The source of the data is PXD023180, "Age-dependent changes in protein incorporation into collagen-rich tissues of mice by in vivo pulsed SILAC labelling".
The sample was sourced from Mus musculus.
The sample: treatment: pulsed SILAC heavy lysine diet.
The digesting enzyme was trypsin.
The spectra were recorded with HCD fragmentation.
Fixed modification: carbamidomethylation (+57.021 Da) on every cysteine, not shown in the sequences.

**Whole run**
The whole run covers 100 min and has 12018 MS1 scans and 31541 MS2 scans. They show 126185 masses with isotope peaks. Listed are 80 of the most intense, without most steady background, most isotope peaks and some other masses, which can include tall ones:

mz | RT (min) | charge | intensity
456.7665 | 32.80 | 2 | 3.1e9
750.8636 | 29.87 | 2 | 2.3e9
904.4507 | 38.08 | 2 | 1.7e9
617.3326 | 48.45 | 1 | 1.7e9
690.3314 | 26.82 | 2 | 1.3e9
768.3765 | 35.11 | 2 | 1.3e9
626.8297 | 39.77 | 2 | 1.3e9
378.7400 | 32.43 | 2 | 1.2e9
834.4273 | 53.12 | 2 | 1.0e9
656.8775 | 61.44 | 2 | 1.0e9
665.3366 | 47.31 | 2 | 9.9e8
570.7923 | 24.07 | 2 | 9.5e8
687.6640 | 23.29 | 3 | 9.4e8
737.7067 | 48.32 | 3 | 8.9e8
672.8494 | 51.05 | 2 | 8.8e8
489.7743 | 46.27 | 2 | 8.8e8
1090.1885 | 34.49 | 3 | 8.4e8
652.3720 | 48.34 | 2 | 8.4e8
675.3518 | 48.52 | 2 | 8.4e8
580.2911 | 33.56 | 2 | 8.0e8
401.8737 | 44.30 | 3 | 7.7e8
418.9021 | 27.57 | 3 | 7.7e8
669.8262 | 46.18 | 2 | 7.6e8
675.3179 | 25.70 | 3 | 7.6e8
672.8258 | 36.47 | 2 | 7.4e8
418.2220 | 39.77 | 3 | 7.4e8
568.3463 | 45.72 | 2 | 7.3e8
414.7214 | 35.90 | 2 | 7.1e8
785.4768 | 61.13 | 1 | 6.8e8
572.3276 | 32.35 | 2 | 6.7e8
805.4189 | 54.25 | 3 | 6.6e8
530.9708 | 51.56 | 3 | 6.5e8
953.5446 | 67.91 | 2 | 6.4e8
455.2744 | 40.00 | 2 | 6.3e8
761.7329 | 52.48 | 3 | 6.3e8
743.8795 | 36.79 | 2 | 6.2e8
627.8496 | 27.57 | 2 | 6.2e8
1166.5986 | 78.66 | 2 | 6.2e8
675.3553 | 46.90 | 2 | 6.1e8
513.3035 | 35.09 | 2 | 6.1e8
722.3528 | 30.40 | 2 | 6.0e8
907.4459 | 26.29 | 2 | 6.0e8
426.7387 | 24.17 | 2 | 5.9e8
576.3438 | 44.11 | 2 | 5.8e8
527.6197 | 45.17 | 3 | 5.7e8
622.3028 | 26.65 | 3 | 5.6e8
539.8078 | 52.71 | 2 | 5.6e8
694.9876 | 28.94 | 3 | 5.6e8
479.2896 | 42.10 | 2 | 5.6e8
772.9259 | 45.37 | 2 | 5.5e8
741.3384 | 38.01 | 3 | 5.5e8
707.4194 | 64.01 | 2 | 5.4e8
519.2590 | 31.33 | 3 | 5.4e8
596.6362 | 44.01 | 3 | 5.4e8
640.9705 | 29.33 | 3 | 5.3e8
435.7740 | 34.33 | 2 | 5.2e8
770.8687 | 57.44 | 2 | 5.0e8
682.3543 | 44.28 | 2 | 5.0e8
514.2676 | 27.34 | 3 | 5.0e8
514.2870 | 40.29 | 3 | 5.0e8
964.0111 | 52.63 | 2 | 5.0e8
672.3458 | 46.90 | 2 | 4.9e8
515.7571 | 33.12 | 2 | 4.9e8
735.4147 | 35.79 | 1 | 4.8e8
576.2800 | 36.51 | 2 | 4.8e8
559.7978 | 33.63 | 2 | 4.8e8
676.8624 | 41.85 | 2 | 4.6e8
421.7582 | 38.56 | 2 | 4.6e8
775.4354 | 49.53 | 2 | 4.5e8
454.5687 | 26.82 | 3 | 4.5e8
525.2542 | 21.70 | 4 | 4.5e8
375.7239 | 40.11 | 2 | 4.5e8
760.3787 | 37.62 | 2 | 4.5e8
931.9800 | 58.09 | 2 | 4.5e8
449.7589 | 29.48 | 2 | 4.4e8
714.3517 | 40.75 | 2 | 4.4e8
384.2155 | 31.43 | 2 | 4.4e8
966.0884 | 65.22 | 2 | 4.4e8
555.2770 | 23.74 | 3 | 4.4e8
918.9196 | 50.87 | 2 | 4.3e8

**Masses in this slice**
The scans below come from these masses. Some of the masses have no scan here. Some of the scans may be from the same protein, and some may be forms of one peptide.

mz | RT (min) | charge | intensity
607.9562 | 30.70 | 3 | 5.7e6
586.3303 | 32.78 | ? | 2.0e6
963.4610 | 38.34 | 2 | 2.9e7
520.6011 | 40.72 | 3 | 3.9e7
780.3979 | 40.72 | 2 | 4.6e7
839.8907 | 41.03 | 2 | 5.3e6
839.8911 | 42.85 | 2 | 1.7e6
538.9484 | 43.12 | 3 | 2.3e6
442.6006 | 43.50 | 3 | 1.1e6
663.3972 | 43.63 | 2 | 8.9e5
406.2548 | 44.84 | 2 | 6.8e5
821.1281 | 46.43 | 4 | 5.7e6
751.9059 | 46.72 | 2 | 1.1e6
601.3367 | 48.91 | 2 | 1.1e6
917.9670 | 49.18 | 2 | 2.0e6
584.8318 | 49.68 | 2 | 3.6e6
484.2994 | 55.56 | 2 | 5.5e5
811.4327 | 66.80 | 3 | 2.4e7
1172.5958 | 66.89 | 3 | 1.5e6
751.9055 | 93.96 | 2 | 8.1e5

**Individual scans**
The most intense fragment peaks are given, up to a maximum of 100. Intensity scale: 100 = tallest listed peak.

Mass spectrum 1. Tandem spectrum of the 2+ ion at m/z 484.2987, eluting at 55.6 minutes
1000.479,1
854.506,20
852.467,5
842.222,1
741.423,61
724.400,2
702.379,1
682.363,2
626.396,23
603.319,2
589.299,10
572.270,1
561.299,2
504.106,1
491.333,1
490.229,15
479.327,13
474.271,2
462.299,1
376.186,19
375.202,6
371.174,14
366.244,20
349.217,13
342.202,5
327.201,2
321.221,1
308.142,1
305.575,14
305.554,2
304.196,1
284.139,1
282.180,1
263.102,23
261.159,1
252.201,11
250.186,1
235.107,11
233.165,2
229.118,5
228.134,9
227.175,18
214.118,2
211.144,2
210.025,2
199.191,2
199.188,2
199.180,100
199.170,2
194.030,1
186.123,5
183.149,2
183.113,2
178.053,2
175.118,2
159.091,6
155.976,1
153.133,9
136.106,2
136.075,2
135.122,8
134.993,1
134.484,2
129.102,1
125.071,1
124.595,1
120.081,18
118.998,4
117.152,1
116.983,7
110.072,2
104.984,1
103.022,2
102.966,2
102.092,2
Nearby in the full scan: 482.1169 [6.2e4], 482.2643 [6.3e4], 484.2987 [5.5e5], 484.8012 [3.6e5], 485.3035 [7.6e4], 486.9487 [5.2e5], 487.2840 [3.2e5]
Suggested sequence: LLDFLNVK[+6.0201]
Est. probability: 99%
Lower-ranked matches: nothing close
Source protein: Divergent protein kinase domain 2A (Dipk2a, Q3USZ8)
Matched peaks: 120.08 immonium F; 135.12 y1-H2O; 136.11 y1-NH3; 153.13 y1; 186.12 internal-NV-CO; 199.18 a2; 214.12 internal-NV; 227.18 b2; 228.13 internal-LN; 229.12 internal-LD; 233.17 internal-FL-CO; 235.11 internal-DF-CO; 252.20 y2; 261.16 internal-FL; 263.10 internal-DF; 327.20 internal-LNV; 342.20 b3; 349.22 y3-NH3; 366.24 y3; 375.20 internal-FLN; 376.19 internal-LDF; 462.30 y4-NH3; 474.27 internal-FLNV; 479.33 y4; 490.23 internal-DFLN; 626.40 y5; 724.40 y6-NH3; 741.42 y6; 854.51 y7

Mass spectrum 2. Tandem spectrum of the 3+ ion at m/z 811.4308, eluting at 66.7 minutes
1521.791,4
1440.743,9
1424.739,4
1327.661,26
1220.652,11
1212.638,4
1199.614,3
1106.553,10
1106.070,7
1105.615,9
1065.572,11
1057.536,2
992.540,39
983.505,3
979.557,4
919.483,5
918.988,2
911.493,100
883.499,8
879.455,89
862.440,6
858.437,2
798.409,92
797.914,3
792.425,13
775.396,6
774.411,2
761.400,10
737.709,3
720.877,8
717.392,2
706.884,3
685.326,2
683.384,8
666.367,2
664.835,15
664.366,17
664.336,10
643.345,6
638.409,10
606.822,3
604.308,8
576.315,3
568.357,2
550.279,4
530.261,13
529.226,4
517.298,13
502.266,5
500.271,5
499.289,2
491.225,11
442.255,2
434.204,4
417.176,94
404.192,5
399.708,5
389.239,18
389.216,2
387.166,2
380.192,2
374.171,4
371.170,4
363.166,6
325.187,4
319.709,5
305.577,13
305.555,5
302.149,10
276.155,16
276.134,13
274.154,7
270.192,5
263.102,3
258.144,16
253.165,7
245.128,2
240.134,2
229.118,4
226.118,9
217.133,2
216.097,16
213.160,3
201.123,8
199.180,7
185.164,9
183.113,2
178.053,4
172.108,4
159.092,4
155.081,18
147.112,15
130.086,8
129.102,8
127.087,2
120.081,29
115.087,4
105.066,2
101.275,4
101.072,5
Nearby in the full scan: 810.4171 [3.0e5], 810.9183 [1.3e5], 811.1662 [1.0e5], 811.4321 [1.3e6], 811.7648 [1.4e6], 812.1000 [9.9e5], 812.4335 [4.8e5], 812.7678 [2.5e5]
Suggested sequence: IRIGQDDLPGFDLISQFQIEK
Est. probability: 99%
Lower-ranked matches: nothing close
Source protein: Collagen alpha-1(IX) chain (Col9a1, Q05722)
Matched peaks: 101.07 immonium Q; 120.08 immonium F; 127.09 b2-NH3^2+; 129.10 y1-H2O; 130.09 y1-NH3; 147.11 y1; 155.08 internal-PG; 183.11 internal-IS-H2O; 201.12 internal-IS; 216.10 internal-SQ; 229.12 internal-DL; 253.17 b2-NH3; 258.14 y2-H2O; 263.10 internal-FD; 270.19 b2; 276.13 internal-QF; 276.16 y2; 302.15 internal-PGF; 363.17 internal-SQF; 389.22 internal-FQI; 389.24 y3; 399.71 b7^2+; 404.19 internal-QFQ; 417.18 internal-PGFD; 491.23 internal-SQFQ; 499.29 y4-H2O; 500.27 y4-NH3; 517.30 y4; 530.26 internal-PGFDL; 568.36 b5; 606.82 b11^2+; 643.35 internal-PGFDLI; 664.34 b12^2+; 664.37 y5; 664.84 b12^2+ isotope; 683.38 b6; 720.88 b13^2+; 761.40 y13^2+; 774.41 y6-H2O; 775.40 y6-NH3; 792.43 y6; 798.41 b7; 879.46 y7; 883.50 a8; 911.49 b8; 992.54 y8; 1065.57 b10; 1105.62 y9; 1212.64 b11; 1220.65 y10; 1327.66 b12; 1424.74 y12; 1440.74 b13; 1521.79 y13

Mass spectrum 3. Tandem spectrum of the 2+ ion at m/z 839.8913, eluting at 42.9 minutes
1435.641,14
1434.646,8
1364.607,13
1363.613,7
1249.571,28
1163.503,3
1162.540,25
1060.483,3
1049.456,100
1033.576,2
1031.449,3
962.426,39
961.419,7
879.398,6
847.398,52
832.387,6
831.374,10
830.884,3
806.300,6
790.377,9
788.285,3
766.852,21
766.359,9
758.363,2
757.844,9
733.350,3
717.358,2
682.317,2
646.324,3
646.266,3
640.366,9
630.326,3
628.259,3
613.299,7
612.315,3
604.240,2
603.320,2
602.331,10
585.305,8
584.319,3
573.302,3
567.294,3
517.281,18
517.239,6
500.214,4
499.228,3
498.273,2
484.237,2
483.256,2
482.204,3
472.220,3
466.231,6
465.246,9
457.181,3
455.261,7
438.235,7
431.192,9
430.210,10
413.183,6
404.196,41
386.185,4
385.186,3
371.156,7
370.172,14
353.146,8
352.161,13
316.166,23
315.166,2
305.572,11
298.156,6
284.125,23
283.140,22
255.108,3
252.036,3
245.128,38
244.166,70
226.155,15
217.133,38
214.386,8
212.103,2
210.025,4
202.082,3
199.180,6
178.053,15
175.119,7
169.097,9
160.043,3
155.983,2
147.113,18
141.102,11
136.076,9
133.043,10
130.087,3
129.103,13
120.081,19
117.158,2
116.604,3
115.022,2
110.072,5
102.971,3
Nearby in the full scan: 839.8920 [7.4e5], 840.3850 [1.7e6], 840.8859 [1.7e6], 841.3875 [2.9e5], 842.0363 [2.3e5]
Suggested sequence: FPANSISN[+0.9840]GGSELCPK
Est. probability: 99%
Lower-ranked matches: nothing close
Source protein: Collagen alpha-1(IX) chain (Col9a1, Q05722)
Matched peaks: 120.08 immonium F; 129.10 y1-H2O; 130.09 y1-NH3; 133.04 immonium C(cam); 141.10 internal-PA-CO; 147.11 y1; 169.10 internal-PA; 202.08 internal-NS; 217.13 a2; 226.16 y2-H2O; 244.17 y2; 245.13 b2; 283.14 internal-PAN; 298.16 b3-H2O; 315.17 internal-NSI; 316.17 b3; 370.17 internal-PANS; 386.19 y3-H2O; 404.20 y3; 413.18 b4-NH3; 430.21 b4; 483.26 internal-PANSI; 499.23 b5-H2O; 500.21 b5-NH3; 517.24 b5; 517.28 y4; 602.33 a6; 612.32 b6-H2O; 613.30 b6-NH3; 630.33 b6; 646.32 y5; 682.32 y13^2+; 717.36 b7; 733.35 y6; 757.84 y15-NH3^2+; 766.36 y15^2+; 790.38 y7; 830.88 precursor-H2O^2+; 831.37 precursor-NH3^2+; 832.39 b8; 847.40 y8; 962.43 y9; 1031.45 y10-H2O; 1049.46 y10; 1249.57 y12; 1363.61 y13; 1434.65 y14

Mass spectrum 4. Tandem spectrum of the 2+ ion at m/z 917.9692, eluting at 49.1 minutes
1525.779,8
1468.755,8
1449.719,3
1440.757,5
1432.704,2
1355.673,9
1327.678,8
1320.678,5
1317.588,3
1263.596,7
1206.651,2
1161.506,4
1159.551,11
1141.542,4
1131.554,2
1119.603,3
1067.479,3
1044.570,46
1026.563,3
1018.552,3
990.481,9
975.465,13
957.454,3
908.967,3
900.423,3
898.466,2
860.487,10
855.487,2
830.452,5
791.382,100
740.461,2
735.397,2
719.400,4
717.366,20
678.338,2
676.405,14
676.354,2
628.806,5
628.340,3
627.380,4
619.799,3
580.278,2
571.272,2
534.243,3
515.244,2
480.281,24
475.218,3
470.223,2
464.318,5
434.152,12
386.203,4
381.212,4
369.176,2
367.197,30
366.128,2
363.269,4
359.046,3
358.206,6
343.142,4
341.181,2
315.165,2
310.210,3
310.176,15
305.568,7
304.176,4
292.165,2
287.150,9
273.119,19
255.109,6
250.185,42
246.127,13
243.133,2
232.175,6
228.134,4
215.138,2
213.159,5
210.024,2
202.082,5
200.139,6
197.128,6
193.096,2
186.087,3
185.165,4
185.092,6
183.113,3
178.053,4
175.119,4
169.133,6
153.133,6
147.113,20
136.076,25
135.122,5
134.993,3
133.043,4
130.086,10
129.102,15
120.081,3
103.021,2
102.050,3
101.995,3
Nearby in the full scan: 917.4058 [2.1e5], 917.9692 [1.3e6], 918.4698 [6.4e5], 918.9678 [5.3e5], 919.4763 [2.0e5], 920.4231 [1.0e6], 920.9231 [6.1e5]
Suggested sequence: ASNLENSTYDLYTIPK[+6.0201]
Est. probability: 90%
Lower-ranked matches: nothing close
Source protein: Coatomer subunit alpha (Copa, Q8CIE6)
Matched peaks: 135.12 y1-H2O; 136.08 immonium Y; 153.13 y1; 232.18 y2-H2O; 250.19 y2; 255.11 b3-H2O; 273.12 b3; 358.21 a4; 363.27 y3; 369.18 b4-NH3; 386.20 b4; 464.32 y4; 515.24 b5; 627.38 y5; 740.46 y6; 855.49 y7; 1018.55 y8; 1119.60 y9; 1320.68 y11; 1432.70 y12-NH3; 1449.72 y12
Probably mixed in: FRVSWDPSPSPVLGYK/2 at m/z 917.98, with 147.11 y1; 304.18 b2; 310.18 y2; 367.20 y3; 480.28 y4; 676.35 b5; 676.41 y6; 791.38 b6; 860.49 y8; 975.47 b8; 1044.57 y10; 1159.55 b10; 1355.67 b12; 1468.76 b13; 1525.78 b14

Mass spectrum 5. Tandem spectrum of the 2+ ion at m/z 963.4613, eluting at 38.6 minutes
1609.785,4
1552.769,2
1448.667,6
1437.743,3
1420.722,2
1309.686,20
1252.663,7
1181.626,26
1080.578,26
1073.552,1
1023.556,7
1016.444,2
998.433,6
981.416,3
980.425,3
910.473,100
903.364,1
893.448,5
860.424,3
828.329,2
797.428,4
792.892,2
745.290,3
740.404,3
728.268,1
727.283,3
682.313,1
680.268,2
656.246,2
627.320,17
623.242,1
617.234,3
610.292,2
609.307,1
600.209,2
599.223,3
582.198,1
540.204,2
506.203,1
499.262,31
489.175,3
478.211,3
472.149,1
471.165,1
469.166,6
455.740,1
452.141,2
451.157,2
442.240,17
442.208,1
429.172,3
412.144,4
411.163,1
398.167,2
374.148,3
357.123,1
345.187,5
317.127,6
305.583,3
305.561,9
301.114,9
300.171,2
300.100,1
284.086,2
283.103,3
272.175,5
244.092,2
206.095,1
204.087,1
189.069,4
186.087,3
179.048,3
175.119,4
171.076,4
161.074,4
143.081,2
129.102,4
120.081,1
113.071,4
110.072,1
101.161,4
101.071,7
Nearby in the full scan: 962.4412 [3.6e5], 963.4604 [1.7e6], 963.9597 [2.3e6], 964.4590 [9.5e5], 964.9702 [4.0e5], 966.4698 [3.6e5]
Suggested sequence: GMQGDQGATGLP[+15.9949]GIQGPP[+15.9949]GR
Est. probability: 75%
Lower-ranked matches: something else 25%
Source protein: a variant or close relative of Collagen alpha-1(IX) chain (Col9a1, Q05722), if the peptide is right
Matched peaks: 101.07 immonium Q; 143.08 internal-P[+15.9949]G-CO; 161.07 a2; 171.08 internal-P[+15.9949]G; 175.12 y1; 186.09 internal-QG; 189.07 b2; 244.09 internal-DQ; 300.10 b3-NH3; 301.11 internal-QGD; 317.13 b3; 345.19 y3; 357.12 b4-NH3; 374.15 b4; 429.17 internal-QGDQ; 442.24 y4; 471.17 b5-H2O; 472.15 b5-NH3; 489.18 b5; 499.26 y5; 599.22 b6-H2O; 600.21 b6-NH3; 610.29 y6-NH3; 617.23 b6; 627.32 y6; 656.25 b7-H2O; 727.28 b8-H2O; 728.27 b8-NH3; 740.40 y7; 745.29 b8; 797.43 y8; 828.33 b9-H2O; 860.42 y18-H2O^2+; 893.45 y9-NH3; 903.36 b10; 910.47 y9; 998.43 b11-H2O; 1016.44 b11; 1023.56 y10; 1080.58 y11; 1181.63 y12; 1252.66 y13; 1309.69 y14; 1420.72 y15-NH3; 1437.74 y15; 1552.77 y16; 1609.79 y17

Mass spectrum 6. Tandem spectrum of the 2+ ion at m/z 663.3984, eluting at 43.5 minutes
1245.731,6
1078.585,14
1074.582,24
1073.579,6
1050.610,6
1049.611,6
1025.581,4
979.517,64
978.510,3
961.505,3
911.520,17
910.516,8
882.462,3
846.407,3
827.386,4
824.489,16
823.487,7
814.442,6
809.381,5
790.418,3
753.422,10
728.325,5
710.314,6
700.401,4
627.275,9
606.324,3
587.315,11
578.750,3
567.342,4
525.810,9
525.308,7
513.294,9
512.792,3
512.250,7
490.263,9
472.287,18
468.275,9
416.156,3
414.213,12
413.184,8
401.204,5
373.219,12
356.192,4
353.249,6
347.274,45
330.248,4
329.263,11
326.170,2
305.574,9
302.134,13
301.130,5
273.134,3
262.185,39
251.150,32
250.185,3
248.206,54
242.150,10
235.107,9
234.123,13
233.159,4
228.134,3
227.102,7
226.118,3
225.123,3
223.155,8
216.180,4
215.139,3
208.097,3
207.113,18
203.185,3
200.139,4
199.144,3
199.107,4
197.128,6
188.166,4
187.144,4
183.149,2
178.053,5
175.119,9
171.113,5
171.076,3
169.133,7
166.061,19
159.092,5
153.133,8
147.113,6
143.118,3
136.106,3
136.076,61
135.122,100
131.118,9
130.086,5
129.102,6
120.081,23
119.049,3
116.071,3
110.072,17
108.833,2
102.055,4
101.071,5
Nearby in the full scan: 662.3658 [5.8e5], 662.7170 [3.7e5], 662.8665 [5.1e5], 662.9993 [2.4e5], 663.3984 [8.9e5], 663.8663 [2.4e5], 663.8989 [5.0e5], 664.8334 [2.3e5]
Suggested sequence: LK[+6.0201]VPEWVDTVK[+6.0201]
Est. probability: 99%
Lower-ranked matches: nothing close
Source protein: Small ribosomal subunit protein eS19 (Rps19, Q9CZX8)
Matched peaks: 102.06 immonium E; 135.12 y1-H2O; 136.11 y1-NH3; 153.13 y1; 159.09 immonium W; 248.21 b2; 326.17 internal-VPE; 329.26 b3-H2O; 330.25 b3-NH3; 347.27 b3; 353.25 y3; 413.18 internal-PEW; 468.28 y4; 490.26 y8^2+; 512.25 internal-VPEW; 567.34 y5; 627.28 internal-PEWVD; 728.33 internal-PEWVDT; 753.42 y6; 882.46 y7; 961.51 y8-H2O; 979.52 y8; 1074.58 b9; 1078.59 y9

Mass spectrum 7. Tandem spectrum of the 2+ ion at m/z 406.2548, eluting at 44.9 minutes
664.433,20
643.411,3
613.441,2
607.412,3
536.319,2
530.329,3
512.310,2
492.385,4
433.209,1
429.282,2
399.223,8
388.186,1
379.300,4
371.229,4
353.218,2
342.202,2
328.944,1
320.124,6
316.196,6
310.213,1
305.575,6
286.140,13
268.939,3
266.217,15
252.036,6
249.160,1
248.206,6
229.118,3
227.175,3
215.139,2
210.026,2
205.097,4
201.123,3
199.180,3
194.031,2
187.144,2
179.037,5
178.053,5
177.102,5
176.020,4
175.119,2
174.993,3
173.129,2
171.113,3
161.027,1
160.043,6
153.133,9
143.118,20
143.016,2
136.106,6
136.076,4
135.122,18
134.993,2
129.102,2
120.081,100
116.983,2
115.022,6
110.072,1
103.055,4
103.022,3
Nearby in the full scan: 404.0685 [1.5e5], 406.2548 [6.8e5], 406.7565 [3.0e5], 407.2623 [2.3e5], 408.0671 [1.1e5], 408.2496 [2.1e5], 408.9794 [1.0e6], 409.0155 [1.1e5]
Suggested sequence: FGDLILK[+6.0201]
Est. probability: 50%
Lower-ranked matches: FGDLLLK[+6.0201] 50%
Source protein: Pre-mRNA-processing-splicing factor 8 (Prpf8, Q99PV0)
Matched peaks, taking the likeliest candidate: 120.08 immonium F; 135.12 y1-H2O; 136.11 y1-NH3; 153.13 y1; 177.10 a2; 199.18 internal-LI-CO; 201.12 internal-DL-CO; 205.10 b2; 227.18 internal-LI; 229.12 internal-DL; 248.21 y2-H2O; 266.22 y2; 286.14 internal-GDL; 320.12 b3; 342.20 internal-DLI; 379.30 y3; 399.22 internal-GDLI; 433.21 b4; 492.39 y4; 607.41 y5; 664.43 y6

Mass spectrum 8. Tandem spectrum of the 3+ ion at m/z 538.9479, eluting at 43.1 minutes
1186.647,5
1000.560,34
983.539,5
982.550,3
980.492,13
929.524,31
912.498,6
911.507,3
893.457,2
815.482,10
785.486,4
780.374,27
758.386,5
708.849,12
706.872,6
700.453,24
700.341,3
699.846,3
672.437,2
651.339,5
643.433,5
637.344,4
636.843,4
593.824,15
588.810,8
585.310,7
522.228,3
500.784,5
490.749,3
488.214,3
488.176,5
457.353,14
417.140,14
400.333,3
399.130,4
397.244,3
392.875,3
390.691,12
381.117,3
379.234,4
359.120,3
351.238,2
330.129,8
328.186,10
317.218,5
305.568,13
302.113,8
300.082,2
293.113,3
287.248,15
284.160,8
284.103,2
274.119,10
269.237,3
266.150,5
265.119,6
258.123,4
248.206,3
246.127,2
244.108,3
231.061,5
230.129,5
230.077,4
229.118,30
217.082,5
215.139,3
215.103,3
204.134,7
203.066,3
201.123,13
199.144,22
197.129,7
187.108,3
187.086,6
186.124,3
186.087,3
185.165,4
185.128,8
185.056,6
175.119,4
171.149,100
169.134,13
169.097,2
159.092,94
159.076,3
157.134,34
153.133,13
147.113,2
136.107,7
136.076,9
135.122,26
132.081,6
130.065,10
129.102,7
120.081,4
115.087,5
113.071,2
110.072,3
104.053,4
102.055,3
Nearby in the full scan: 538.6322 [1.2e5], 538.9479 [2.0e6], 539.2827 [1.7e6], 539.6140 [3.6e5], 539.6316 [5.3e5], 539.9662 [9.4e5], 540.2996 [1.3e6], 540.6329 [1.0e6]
Suggested sequence: VVDDWANDGWGLK[+6.0201]K[+6.0201]
Est. probability: 99%
Lower-ranked matches: nothing close
Source protein: Calnexin (Canx, P35564)
Matched peaks: 135.12 y1-H2O; 136.11 y1-NH3; 153.13 y1; 159.09 immonium W; 171.15 a2; 186.09 internal-AN; 187.11 internal-VD-CO; 199.14 b2; 203.07 internal-DD-CO; 215.10 internal-VD; 230.08 internal-ND; 230.13 internal-WA-CO; 231.06 internal-DD; 244.11 internal-GW; 248.21 internal-LK[+6.0201]; 258.12 internal-WA; 269.24 y2-H2O; 274.12 internal-DW-CO; 287.25 y2; 302.11 internal-DW; 330.13 internal-VDD; 400.33 y3; 417.14 internal-DDW; 457.35 y4; 488.18 internal-DDWA; 500.78 y9^2+; 585.31 y10-NH3^2+; 593.82 y10^2+; 643.43 y5; 651.34 y11^2+; 699.85 y12-H2O^2+; 700.34 y12-NH3^2+; 700.45 y6; 708.85 y12^2+; 758.39 y13^2+; 815.48 y7; 911.51 y8-H2O; 912.50 y8-NH3; 929.52 y8; 982.55 y9-H2O; 983.54 y9-NH3; 1000.56 y9; 1186.65 y10

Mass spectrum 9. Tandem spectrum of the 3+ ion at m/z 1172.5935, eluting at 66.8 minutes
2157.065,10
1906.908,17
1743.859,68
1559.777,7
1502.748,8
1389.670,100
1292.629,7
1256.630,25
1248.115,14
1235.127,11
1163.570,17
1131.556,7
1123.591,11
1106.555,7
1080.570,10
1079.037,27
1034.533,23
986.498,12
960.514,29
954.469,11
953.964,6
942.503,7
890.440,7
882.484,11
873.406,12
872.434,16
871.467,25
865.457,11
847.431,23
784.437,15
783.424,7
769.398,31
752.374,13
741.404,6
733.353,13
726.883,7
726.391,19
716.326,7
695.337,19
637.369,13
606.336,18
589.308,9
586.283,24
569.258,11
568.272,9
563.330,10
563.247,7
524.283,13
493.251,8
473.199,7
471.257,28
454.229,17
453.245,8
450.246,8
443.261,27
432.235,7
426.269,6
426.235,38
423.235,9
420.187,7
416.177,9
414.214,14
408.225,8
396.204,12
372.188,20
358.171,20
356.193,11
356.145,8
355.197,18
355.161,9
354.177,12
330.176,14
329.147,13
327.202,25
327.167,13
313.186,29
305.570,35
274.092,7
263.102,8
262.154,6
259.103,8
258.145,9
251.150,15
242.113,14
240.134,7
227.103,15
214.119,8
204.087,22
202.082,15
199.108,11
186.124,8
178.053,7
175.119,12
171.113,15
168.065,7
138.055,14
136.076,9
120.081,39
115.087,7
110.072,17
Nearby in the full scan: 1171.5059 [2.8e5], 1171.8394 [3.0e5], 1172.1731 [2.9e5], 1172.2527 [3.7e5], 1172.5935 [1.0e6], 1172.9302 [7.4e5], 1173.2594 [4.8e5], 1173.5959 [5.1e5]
Suggested sequence: LGSNVDFRIPTRHLYPSGLPEEYSFLTTFR isolated at M+3
Est. probability: 65%
Lower-ranked matches: LGSN[+0.9840]VDFRIPTRHLYPSGLPEEYSFLTTFR isolated at M+2 20%
Source protein: Collagen alpha-1(IX) chain (Col9a1, Q05722)
Matched peaks, taking the likeliest candidate: 110.07 immonium H; 120.08 immonium F; 136.08 immonium Y; 171.11 b2; 175.12 y1; 186.12 internal-NV-CO; 199.11 internal-PT; 202.08 internal-SN; 214.12 internal-NV; 227.10 internal-PE; 240.13 b3-H2O; 242.11 internal-PSG; 251.15 internal-HL; 258.15 b3; 259.10 internal-GSN; 263.10 internal-DF; 329.15 internal-NVD; 354.18 b4-H2O; 355.16 b4-NH3; 355.20 internal-PSGL; 356.15 internal-PEE; 358.17 internal-GSNV; 372.19 b4; 414.21 internal-HLY; 416.18 internal-SNVD; 423.24 y3; 443.26 a5; 453.25 b5-H2O; 454.23 b5-NH3; 471.26 b5; 524.28 y4; 568.27 b6-H2O; 569.26 b6-NH3; 586.28 b6; 637.37 y5; 695.34 y11^2+; 716.33 b7-NH3; 733.35 b7; 784.44 y6; 871.47 y7; 872.43 y15^2+; 953.96 y16^2+; 954.47 y16^2+ isotope; 1034.53 y8; 1079.04 y18^2+; 1163.57 y9; 1389.67 y11; 1502.75 y12; 1559.78 y13; 1743.86 y15; 1906.91 y16; 2157.07 y18

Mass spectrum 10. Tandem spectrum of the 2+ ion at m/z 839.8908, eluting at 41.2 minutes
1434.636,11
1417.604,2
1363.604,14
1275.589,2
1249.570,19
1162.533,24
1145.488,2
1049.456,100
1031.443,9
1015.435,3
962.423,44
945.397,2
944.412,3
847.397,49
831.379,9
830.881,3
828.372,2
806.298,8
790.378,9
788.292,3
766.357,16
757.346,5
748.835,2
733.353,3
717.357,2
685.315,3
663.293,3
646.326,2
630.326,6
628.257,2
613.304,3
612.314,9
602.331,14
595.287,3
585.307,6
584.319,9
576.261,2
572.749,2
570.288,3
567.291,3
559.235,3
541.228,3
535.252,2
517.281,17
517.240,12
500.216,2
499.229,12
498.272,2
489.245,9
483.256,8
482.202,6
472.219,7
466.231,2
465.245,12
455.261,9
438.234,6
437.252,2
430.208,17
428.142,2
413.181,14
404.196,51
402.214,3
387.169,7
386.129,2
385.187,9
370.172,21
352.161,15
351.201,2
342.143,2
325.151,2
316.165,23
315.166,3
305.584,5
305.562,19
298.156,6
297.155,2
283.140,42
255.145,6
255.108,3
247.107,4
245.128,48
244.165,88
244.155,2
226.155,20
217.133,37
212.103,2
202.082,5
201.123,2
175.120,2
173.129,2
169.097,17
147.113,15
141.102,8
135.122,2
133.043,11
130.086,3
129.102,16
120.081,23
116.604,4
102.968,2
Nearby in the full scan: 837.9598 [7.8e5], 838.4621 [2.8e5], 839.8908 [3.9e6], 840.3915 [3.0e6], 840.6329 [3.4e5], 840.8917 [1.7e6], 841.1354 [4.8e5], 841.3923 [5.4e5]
The same precursor as scan 3, but 2 min earlier. Recurring here: that scan's y6, y7, y8, y9, y10, y12, y13 and y15^2+.
Suggested sequence: FPANSISN[+0.9840]GGSELCPK
Est. probability: 99%
Lower-ranked matches: nothing close
Source protein: Collagen alpha-1(IX) chain (Col9a1, Q05722)
Matched peaks: 120.08 immonium F; 129.10 y1-H2O; 130.09 y1-NH3; 133.04 immonium C(cam); 141.10 internal-PA-CO; 147.11 y1; 169.10 internal-PA; 173.13 internal-SI-CO; 201.12 internal-SI; 202.08 internal-NS; 217.13 a2; 226.16 y2-H2O; 244.17 y2; 245.13 b2; 283.14 internal-PAN; 297.16 internal-NSI-H2O; 298.16 b3-H2O; 315.17 internal-NSI; 316.17 b3; 370.17 internal-PANS; 387.17 y3-NH3; 402.21 a4; 404.20 y3; 413.18 b4-NH3; 430.21 b4; 483.26 internal-PANSI; 489.25 a5; 499.23 b5-H2O; 500.22 b5-NH3; 517.24 b5; 517.28 y4; 570.29 internal-PANSIS; 602.33 a6; 612.31 b6-H2O; 630.33 b6; 646.33 y5; 717.36 b7; 733.35 y6; 757.35 y15-H2O^2+; 766.36 y15^2+; 790.38 y7; 830.88 precursor-H2O^2+; 831.38 precursor-NH3^2+; 847.40 y8; 944.41 y9-H2O; 945.40 y9-NH3; 962.42 y9; 1031.44 y10-H2O; 1049.46 y10; 1249.57 y12; 1275.59 b13; 1363.60 y13; 1417.60 b14-H2O

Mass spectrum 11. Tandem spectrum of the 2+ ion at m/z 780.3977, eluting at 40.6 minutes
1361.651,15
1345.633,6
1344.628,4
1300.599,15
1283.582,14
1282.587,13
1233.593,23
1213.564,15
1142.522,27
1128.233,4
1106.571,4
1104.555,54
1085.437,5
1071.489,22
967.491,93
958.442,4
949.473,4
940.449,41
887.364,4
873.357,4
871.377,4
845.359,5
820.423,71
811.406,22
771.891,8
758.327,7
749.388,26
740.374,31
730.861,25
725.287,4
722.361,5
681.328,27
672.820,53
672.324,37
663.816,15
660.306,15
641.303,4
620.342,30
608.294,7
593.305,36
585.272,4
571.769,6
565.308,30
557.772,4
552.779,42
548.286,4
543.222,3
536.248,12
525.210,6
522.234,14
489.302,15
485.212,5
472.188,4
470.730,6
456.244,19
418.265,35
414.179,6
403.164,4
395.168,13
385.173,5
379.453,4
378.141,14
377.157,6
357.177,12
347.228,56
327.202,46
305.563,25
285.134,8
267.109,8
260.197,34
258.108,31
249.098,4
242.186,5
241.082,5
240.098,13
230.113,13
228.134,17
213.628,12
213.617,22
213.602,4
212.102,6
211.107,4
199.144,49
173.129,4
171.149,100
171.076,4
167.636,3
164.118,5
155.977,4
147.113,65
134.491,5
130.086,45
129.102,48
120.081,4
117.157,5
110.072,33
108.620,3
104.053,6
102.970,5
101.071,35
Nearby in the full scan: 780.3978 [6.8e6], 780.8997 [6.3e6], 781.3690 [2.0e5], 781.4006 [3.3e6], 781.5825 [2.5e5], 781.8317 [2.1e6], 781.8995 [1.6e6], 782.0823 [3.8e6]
Suggested sequence: VVQEHFAEMAASLK
Est. probability: 99%
Lower-ranked matches: nothing close
Source protein: a variant or close relative of Collagen alpha-1(IX) chain (Col9a1, Q05722)
Matched peaks: 101.07 immonium Q; 104.05 immonium M; 110.07 immonium H; 120.08 immonium F; 129.10 y1-H2O; 130.09 y1-NH3; 147.11 y1; 171.15 a2; 199.14 b2; 212.10 internal-AAS-H2O; 228.13 internal-VQ; 230.11 internal-AAS; 240.10 internal-QE-H2O; 242.19 y2-H2O; 249.10 internal-EH-H2O; 258.11 internal-QE; 260.20 y2; 267.11 internal-EH; 285.13 internal-HF; 327.20 b3; 347.23 y3; 357.18 internal-VQE; 377.16 internal-QEH-H2O; 395.17 internal-QEH; 403.16 internal-AEMA; 414.18 internal-EHF; 418.27 y4; 456.24 b4; 470.73 b8^2+; 485.21 internal-EHFA; 489.30 y5; 536.25 b9^2+; 552.78 y10^2+; 565.31 a5; 571.77 b10^2+; 593.31 b5; 608.29 y11-H2O^2+; 620.34 y6; 672.32 y12-H2O^2+; 672.82 y12-NH3^2+; 681.33 y12^2+; 722.36 b6-H2O; 730.86 y13^2+; 740.37 b6; 749.39 y7; 771.89 precursor-NH3^2+; 811.41 b7; 820.42 y8; 940.45 b8; 949.47 y9-H2O; 967.49 y9; 1071.49 b9; 1104.56 y10; 1142.52 b10; 1213.56 b11; 1233.59 y11; 1282.59 b12-H2O; 1283.58 b12-H2O isotope; 1300.60 b12; 1344.63 y12-NH3; 1345.63 y12-NH3 isotope; 1361.65 y12

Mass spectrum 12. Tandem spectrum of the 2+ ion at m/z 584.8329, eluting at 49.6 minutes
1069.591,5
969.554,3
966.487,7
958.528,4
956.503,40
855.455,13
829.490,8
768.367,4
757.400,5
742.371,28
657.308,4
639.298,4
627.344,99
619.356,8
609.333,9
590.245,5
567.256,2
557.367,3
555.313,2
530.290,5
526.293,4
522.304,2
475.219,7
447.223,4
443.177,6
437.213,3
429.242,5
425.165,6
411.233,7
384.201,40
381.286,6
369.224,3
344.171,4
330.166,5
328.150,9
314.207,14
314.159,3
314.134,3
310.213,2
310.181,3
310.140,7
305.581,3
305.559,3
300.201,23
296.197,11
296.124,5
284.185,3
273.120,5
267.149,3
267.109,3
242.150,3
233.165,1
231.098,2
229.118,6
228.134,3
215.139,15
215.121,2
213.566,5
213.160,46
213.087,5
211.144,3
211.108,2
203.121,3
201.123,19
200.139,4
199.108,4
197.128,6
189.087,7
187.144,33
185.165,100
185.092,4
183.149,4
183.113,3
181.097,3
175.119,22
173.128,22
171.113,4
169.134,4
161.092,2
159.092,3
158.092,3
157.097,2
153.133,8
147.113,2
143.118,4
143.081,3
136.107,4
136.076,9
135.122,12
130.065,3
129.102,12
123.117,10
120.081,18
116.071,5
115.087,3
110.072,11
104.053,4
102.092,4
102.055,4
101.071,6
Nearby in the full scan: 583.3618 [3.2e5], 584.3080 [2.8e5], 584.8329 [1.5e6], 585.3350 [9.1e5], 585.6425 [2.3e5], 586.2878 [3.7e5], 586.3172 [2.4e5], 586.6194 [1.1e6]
Suggested sequence: VLTIDPTEFK[+6.0201]
Est. probability: 99%
Lower-ranked matches: nothing close
Source protein: Coatomer subunit alpha (Copa, Q8CIE6)
Matched peaks: 102.06 immonium E; 120.08 immonium F; 135.12 y1-H2O; 136.11 y1-NH3; 153.13 y1; 171.11 internal-PT-CO; 181.10 internal-PT-H2O; 185.09 internal-DP-CO; 185.17 a2; 187.14 internal-LT-CO; 197.13 internal-LT-H2O; 199.11 internal-PT; 201.12 internal-ID-CO; 213.09 internal-DP; 213.16 b2; 215.14 internal-LT; 229.12 internal-ID; 231.10 internal-TE; 296.12 internal-DPT-H2O; 296.20 b3-H2O; 300.20 y2; 310.14 internal-PTE-H2O; 314.13 internal-DPT; 314.21 b3; 328.15 internal-PTE; 330.17 internal-TID; 411.23 y3-H2O; 429.24 y3; 443.18 internal-DPTE; 475.22 internal-PTEF; 526.29 y9-H2O^2+; 530.29 y4; 609.33 y5-H2O; 627.34 y5; 742.37 y6; 855.46 y7; 956.50 y8; 1069.59 y9

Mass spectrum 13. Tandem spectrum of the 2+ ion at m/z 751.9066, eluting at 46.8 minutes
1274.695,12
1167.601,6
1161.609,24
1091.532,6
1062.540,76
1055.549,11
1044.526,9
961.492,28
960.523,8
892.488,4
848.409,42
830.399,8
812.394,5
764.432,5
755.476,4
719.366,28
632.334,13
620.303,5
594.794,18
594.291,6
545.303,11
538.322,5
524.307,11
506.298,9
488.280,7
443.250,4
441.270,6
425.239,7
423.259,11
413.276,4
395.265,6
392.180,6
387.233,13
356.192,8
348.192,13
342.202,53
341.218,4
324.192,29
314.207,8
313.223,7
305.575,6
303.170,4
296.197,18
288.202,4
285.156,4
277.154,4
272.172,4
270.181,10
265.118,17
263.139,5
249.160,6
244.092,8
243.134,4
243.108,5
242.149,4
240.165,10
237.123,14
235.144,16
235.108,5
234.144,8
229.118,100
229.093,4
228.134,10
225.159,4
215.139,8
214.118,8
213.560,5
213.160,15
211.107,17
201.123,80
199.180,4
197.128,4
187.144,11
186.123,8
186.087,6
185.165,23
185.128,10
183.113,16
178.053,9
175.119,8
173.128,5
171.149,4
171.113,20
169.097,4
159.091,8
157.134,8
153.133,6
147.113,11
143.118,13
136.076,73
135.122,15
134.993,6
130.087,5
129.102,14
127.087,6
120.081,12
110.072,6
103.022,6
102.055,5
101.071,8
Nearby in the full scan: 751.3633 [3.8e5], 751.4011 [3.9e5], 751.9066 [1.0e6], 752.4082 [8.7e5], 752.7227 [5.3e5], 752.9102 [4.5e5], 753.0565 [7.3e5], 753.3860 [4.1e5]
Suggested sequence: EVLVTIESSGTFSK[+6.0201]
Est. probability: 99%
Lower-ranked matches: nothing close
Source protein: Pregnancy zone protein (Pzp, Q61838)
Matched peaks: 102.06 a1; 120.08 immonium F; 135.12 y1-H2O; 153.13 y1; 185.17 internal-VL-CO; 187.14 internal-TI-CO; 197.13 internal-TI-H2O; 201.12 a2; 211.11 b2-H2O; 213.16 internal-VL; 215.14 internal-TI; 229.12 b2; 235.11 internal-FS; 240.17 y2; 243.13 internal-IE; 314.21 a3; 324.19 b3-H2O; 342.20 b3; 387.23 y3; 413.28 a4; 423.26 b4-H2O; 441.27 b4; 443.25 internal-VTIE; 488.28 y4; 524.31 b5-H2O; 545.30 y5; 632.33 y6; 719.37 y7; 830.40 y8-H2O; 848.41 y8; 961.49 y9; 1044.53 y10-H2O; 1062.54 y10; 1161.61 y11; 1274.70 y12

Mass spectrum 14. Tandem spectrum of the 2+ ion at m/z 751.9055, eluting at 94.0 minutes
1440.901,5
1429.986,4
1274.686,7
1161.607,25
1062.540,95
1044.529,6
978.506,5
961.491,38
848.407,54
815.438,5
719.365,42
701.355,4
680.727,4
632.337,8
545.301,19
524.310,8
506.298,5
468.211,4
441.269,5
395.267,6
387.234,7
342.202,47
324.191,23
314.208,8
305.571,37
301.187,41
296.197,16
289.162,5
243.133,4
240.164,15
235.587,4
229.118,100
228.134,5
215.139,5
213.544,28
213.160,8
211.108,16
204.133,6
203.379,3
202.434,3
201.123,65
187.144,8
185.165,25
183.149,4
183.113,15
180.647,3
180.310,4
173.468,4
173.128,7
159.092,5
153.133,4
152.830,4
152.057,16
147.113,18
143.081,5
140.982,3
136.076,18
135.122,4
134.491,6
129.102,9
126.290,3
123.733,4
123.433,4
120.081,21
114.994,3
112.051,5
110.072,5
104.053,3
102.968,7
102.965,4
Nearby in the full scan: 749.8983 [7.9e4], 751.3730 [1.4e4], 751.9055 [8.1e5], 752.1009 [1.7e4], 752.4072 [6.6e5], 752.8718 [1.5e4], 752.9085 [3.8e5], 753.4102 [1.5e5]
The same precursor as scan 13, but 47 min later. Shared peaks include scan 13's y5, y6, y7, y8, y9, y10, y11 and y12.
Suggested sequence: EVLVTIESSGTFSK[+6.0201]
Est. probability: 99%
Lower-ranked matches: nothing close
Source protein: Pregnancy zone protein (Pzp, Q61838)
Matched peaks: 120.08 immonium F; 135.12 y1-H2O; 153.13 y1; 185.17 internal-VL-CO; 187.14 internal-TI-CO; 201.12 a2; 211.11 b2-H2O; 213.16 internal-VL; 215.14 internal-TI; 229.12 b2; 240.16 y2; 243.13 internal-IE; 314.21 a3; 324.19 b3-H2O; 342.20 b3; 387.23 y3; 441.27 b4; 524.31 b5-H2O; 545.30 y5; 632.34 y6; 701.36 y7-H2O; 719.37 y7; 848.41 y8; 961.49 y9; 1044.53 y10-H2O; 1062.54 y10; 1161.61 y11; 1274.69 y12

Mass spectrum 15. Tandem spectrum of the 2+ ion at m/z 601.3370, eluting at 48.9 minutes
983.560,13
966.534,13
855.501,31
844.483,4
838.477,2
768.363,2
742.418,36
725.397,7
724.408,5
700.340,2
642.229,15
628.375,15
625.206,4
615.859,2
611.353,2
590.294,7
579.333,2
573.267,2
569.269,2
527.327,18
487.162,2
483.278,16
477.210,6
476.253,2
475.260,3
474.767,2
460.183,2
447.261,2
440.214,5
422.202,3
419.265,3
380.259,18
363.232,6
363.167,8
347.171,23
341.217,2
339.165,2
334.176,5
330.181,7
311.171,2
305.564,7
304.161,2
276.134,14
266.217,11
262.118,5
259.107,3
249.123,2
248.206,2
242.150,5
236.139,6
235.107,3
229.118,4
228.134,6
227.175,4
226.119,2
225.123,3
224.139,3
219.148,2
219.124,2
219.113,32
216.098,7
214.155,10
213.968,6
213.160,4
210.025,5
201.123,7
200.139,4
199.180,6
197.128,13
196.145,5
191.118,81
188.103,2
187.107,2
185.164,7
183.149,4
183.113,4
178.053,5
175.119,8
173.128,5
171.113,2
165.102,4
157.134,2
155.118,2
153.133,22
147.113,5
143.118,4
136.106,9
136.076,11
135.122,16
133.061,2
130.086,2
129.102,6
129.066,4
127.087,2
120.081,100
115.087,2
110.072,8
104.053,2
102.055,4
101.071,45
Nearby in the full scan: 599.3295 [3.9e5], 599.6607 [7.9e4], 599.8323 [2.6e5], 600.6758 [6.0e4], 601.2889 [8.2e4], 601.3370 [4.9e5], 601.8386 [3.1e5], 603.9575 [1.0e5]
Suggested sequence: AFQINTFNLK[+6.0201]
Est. probability: 99%
Lower-ranked matches: nothing close
Source protein: Lysosome-associated membrane glycoprotein 2 (Lamp2, P17047)
Matched peaks: 101.07 immonium Q; 120.08 immonium F; 135.12 y1-H2O; 136.11 y1-NH3; 153.13 y1; 188.10 internal-NT-CO; 191.12 a2; 200.14 internal-IN-CO; 214.16 internal-QI-CO; 216.10 internal-NT; 219.11 b2; 228.13 internal-IN; 242.15 internal-QI; 248.21 y2-H2O; 249.12 internal-TF; 262.12 internal-FN; 266.22 y2; 276.13 internal-FQ; 347.17 b3; 363.17 internal-NTF; 363.23 y3-NH3; 380.26 y3; 476.25 internal-INTF; 477.21 internal-NTFN; 483.28 y8-H2O^2+; 527.33 y4; 611.35 y5-NH3; 628.38 y5; 724.41 y6-H2O; 725.40 y6-NH3; 742.42 y6; 838.48 y7-NH3; 855.50 y7; 966.53 y8-NH3; 983.56 y8

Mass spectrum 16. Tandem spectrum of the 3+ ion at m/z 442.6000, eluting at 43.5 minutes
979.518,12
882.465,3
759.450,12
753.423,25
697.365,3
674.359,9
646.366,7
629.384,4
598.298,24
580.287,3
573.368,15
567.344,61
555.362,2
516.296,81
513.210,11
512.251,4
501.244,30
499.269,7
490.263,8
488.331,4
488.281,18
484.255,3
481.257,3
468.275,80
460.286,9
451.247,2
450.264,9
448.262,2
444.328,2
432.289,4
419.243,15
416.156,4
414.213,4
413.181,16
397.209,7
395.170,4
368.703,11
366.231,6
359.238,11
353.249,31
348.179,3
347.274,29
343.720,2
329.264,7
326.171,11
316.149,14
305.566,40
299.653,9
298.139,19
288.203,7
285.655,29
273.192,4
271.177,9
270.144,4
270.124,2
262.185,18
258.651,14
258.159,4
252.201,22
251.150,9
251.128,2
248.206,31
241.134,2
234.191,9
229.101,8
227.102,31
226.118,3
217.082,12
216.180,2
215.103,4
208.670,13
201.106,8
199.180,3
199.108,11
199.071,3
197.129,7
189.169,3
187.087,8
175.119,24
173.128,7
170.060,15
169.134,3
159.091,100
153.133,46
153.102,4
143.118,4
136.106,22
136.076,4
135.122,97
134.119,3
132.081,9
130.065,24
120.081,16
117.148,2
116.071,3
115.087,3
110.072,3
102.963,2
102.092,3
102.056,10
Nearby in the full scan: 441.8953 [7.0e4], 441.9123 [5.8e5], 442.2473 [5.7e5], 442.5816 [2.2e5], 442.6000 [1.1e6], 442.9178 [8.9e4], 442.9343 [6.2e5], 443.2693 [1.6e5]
The same neutral mass as scan 6, in a different charge state and at about the same time. The peaks in common include that scan's y1, y3, y4, y5, y6, y7, y8 and y8^2+.
Suggested sequence: LK[+6.0201]VPEWVDTVK[+6.0201]
Est. probability: 99%
Lower-ranked matches: nothing close
Source protein: Small ribosomal subunit protein eS19 (Rps19, Q9CZX8)
Matched peaks: 102.06 immonium E; 135.12 y1-H2O; 136.11 y1-NH3; 153.13 y1; 159.09 immonium W; 234.19 y2-H2O; 248.21 b2; 252.20 y2; 298.14 internal-VDT-H2O; 316.15 internal-VDT; 326.17 internal-VPE; 329.26 b3-H2O; 347.27 b3; 353.25 y3; 368.70 y6-NH3^2+; 395.17 internal-PEW-H2O; 413.18 internal-PEW; 444.33 b4; 450.26 y4-H2O; 451.25 y4-NH3; 460.29 internal-K[+6.0201]VPE; 468.28 y4; 481.26 y8-H2O^2+; 490.26 y8^2+; 512.25 internal-VPEW; 555.36 b5-H2O; 567.34 y5; 573.37 b5; 753.42 y6; 759.45 b6; 882.47 y7; 979.52 y8

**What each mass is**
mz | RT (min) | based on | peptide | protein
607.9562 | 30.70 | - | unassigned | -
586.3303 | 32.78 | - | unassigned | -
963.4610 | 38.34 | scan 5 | GMQGDQGATGLP[+15.9949]GIQGPP[+15.9949]GR (uncertain) | a variant or close relative of Col9a1, if the peptide is right
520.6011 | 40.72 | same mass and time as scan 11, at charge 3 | VVQEHFAEMAASLK | a variant or close relative of Col9a1
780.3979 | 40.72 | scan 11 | VVQEHFAEMAASLK | a variant or close relative of Col9a1
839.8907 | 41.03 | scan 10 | FPANSISN[+0.9840]GGSELCPK | Col9a1
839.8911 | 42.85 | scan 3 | FPANSISN[+0.9840]GGSELCPK | Col9a1
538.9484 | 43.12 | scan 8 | VVDDWANDGWGLK[+6.0201]K[+6.0201] | Canx
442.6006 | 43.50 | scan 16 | LK[+6.0201]VPEWVDTVK[+6.0201] | Rps19
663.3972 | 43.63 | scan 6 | LK[+6.0201]VPEWVDTVK[+6.0201] | Rps19
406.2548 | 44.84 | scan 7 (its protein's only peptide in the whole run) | FGDLILK[+6.0201] (I or L uncertain) | Prpf8 (rests on one peptide)
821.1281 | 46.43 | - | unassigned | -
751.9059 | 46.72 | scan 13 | EVLVTIESSGTFSK[+6.0201] | Pzp
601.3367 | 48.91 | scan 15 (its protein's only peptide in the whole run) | AFQINTFNLK[+6.0201] | Lamp2 (rests on one peptide)
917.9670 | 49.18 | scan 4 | ASNLENSTYDLYTIPK[+6.0201] | Copa
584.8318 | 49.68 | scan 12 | VLTIDPTEFK[+6.0201] | Copa
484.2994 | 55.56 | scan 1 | LLDFLNVK[+6.0201] | Dipk2a
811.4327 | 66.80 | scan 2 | IRIGQDDLPGFDLISQFQIEK | Col9a1
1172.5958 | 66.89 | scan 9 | LGSNVDFRIPTRHLYPSGLPEEYSFLTTFR isolated at M+3 (uncertain) | Col9a1
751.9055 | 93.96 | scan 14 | EVLVTIESSGTFSK[+6.0201] | Pzp

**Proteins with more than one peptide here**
- Scans 2, 3, 9, 10 and 11: 4 peptides of Collagen alpha-1(IX) chain (Col9a1, Q05722) or of its close relatives. Scan 5 may belong here too.
- Scans 4 and 12: 2 peptides of Coatomer subunit alpha (Copa, Q8CIE6). These scans cover residues 383-398 and 589-598 of its 1224 residues.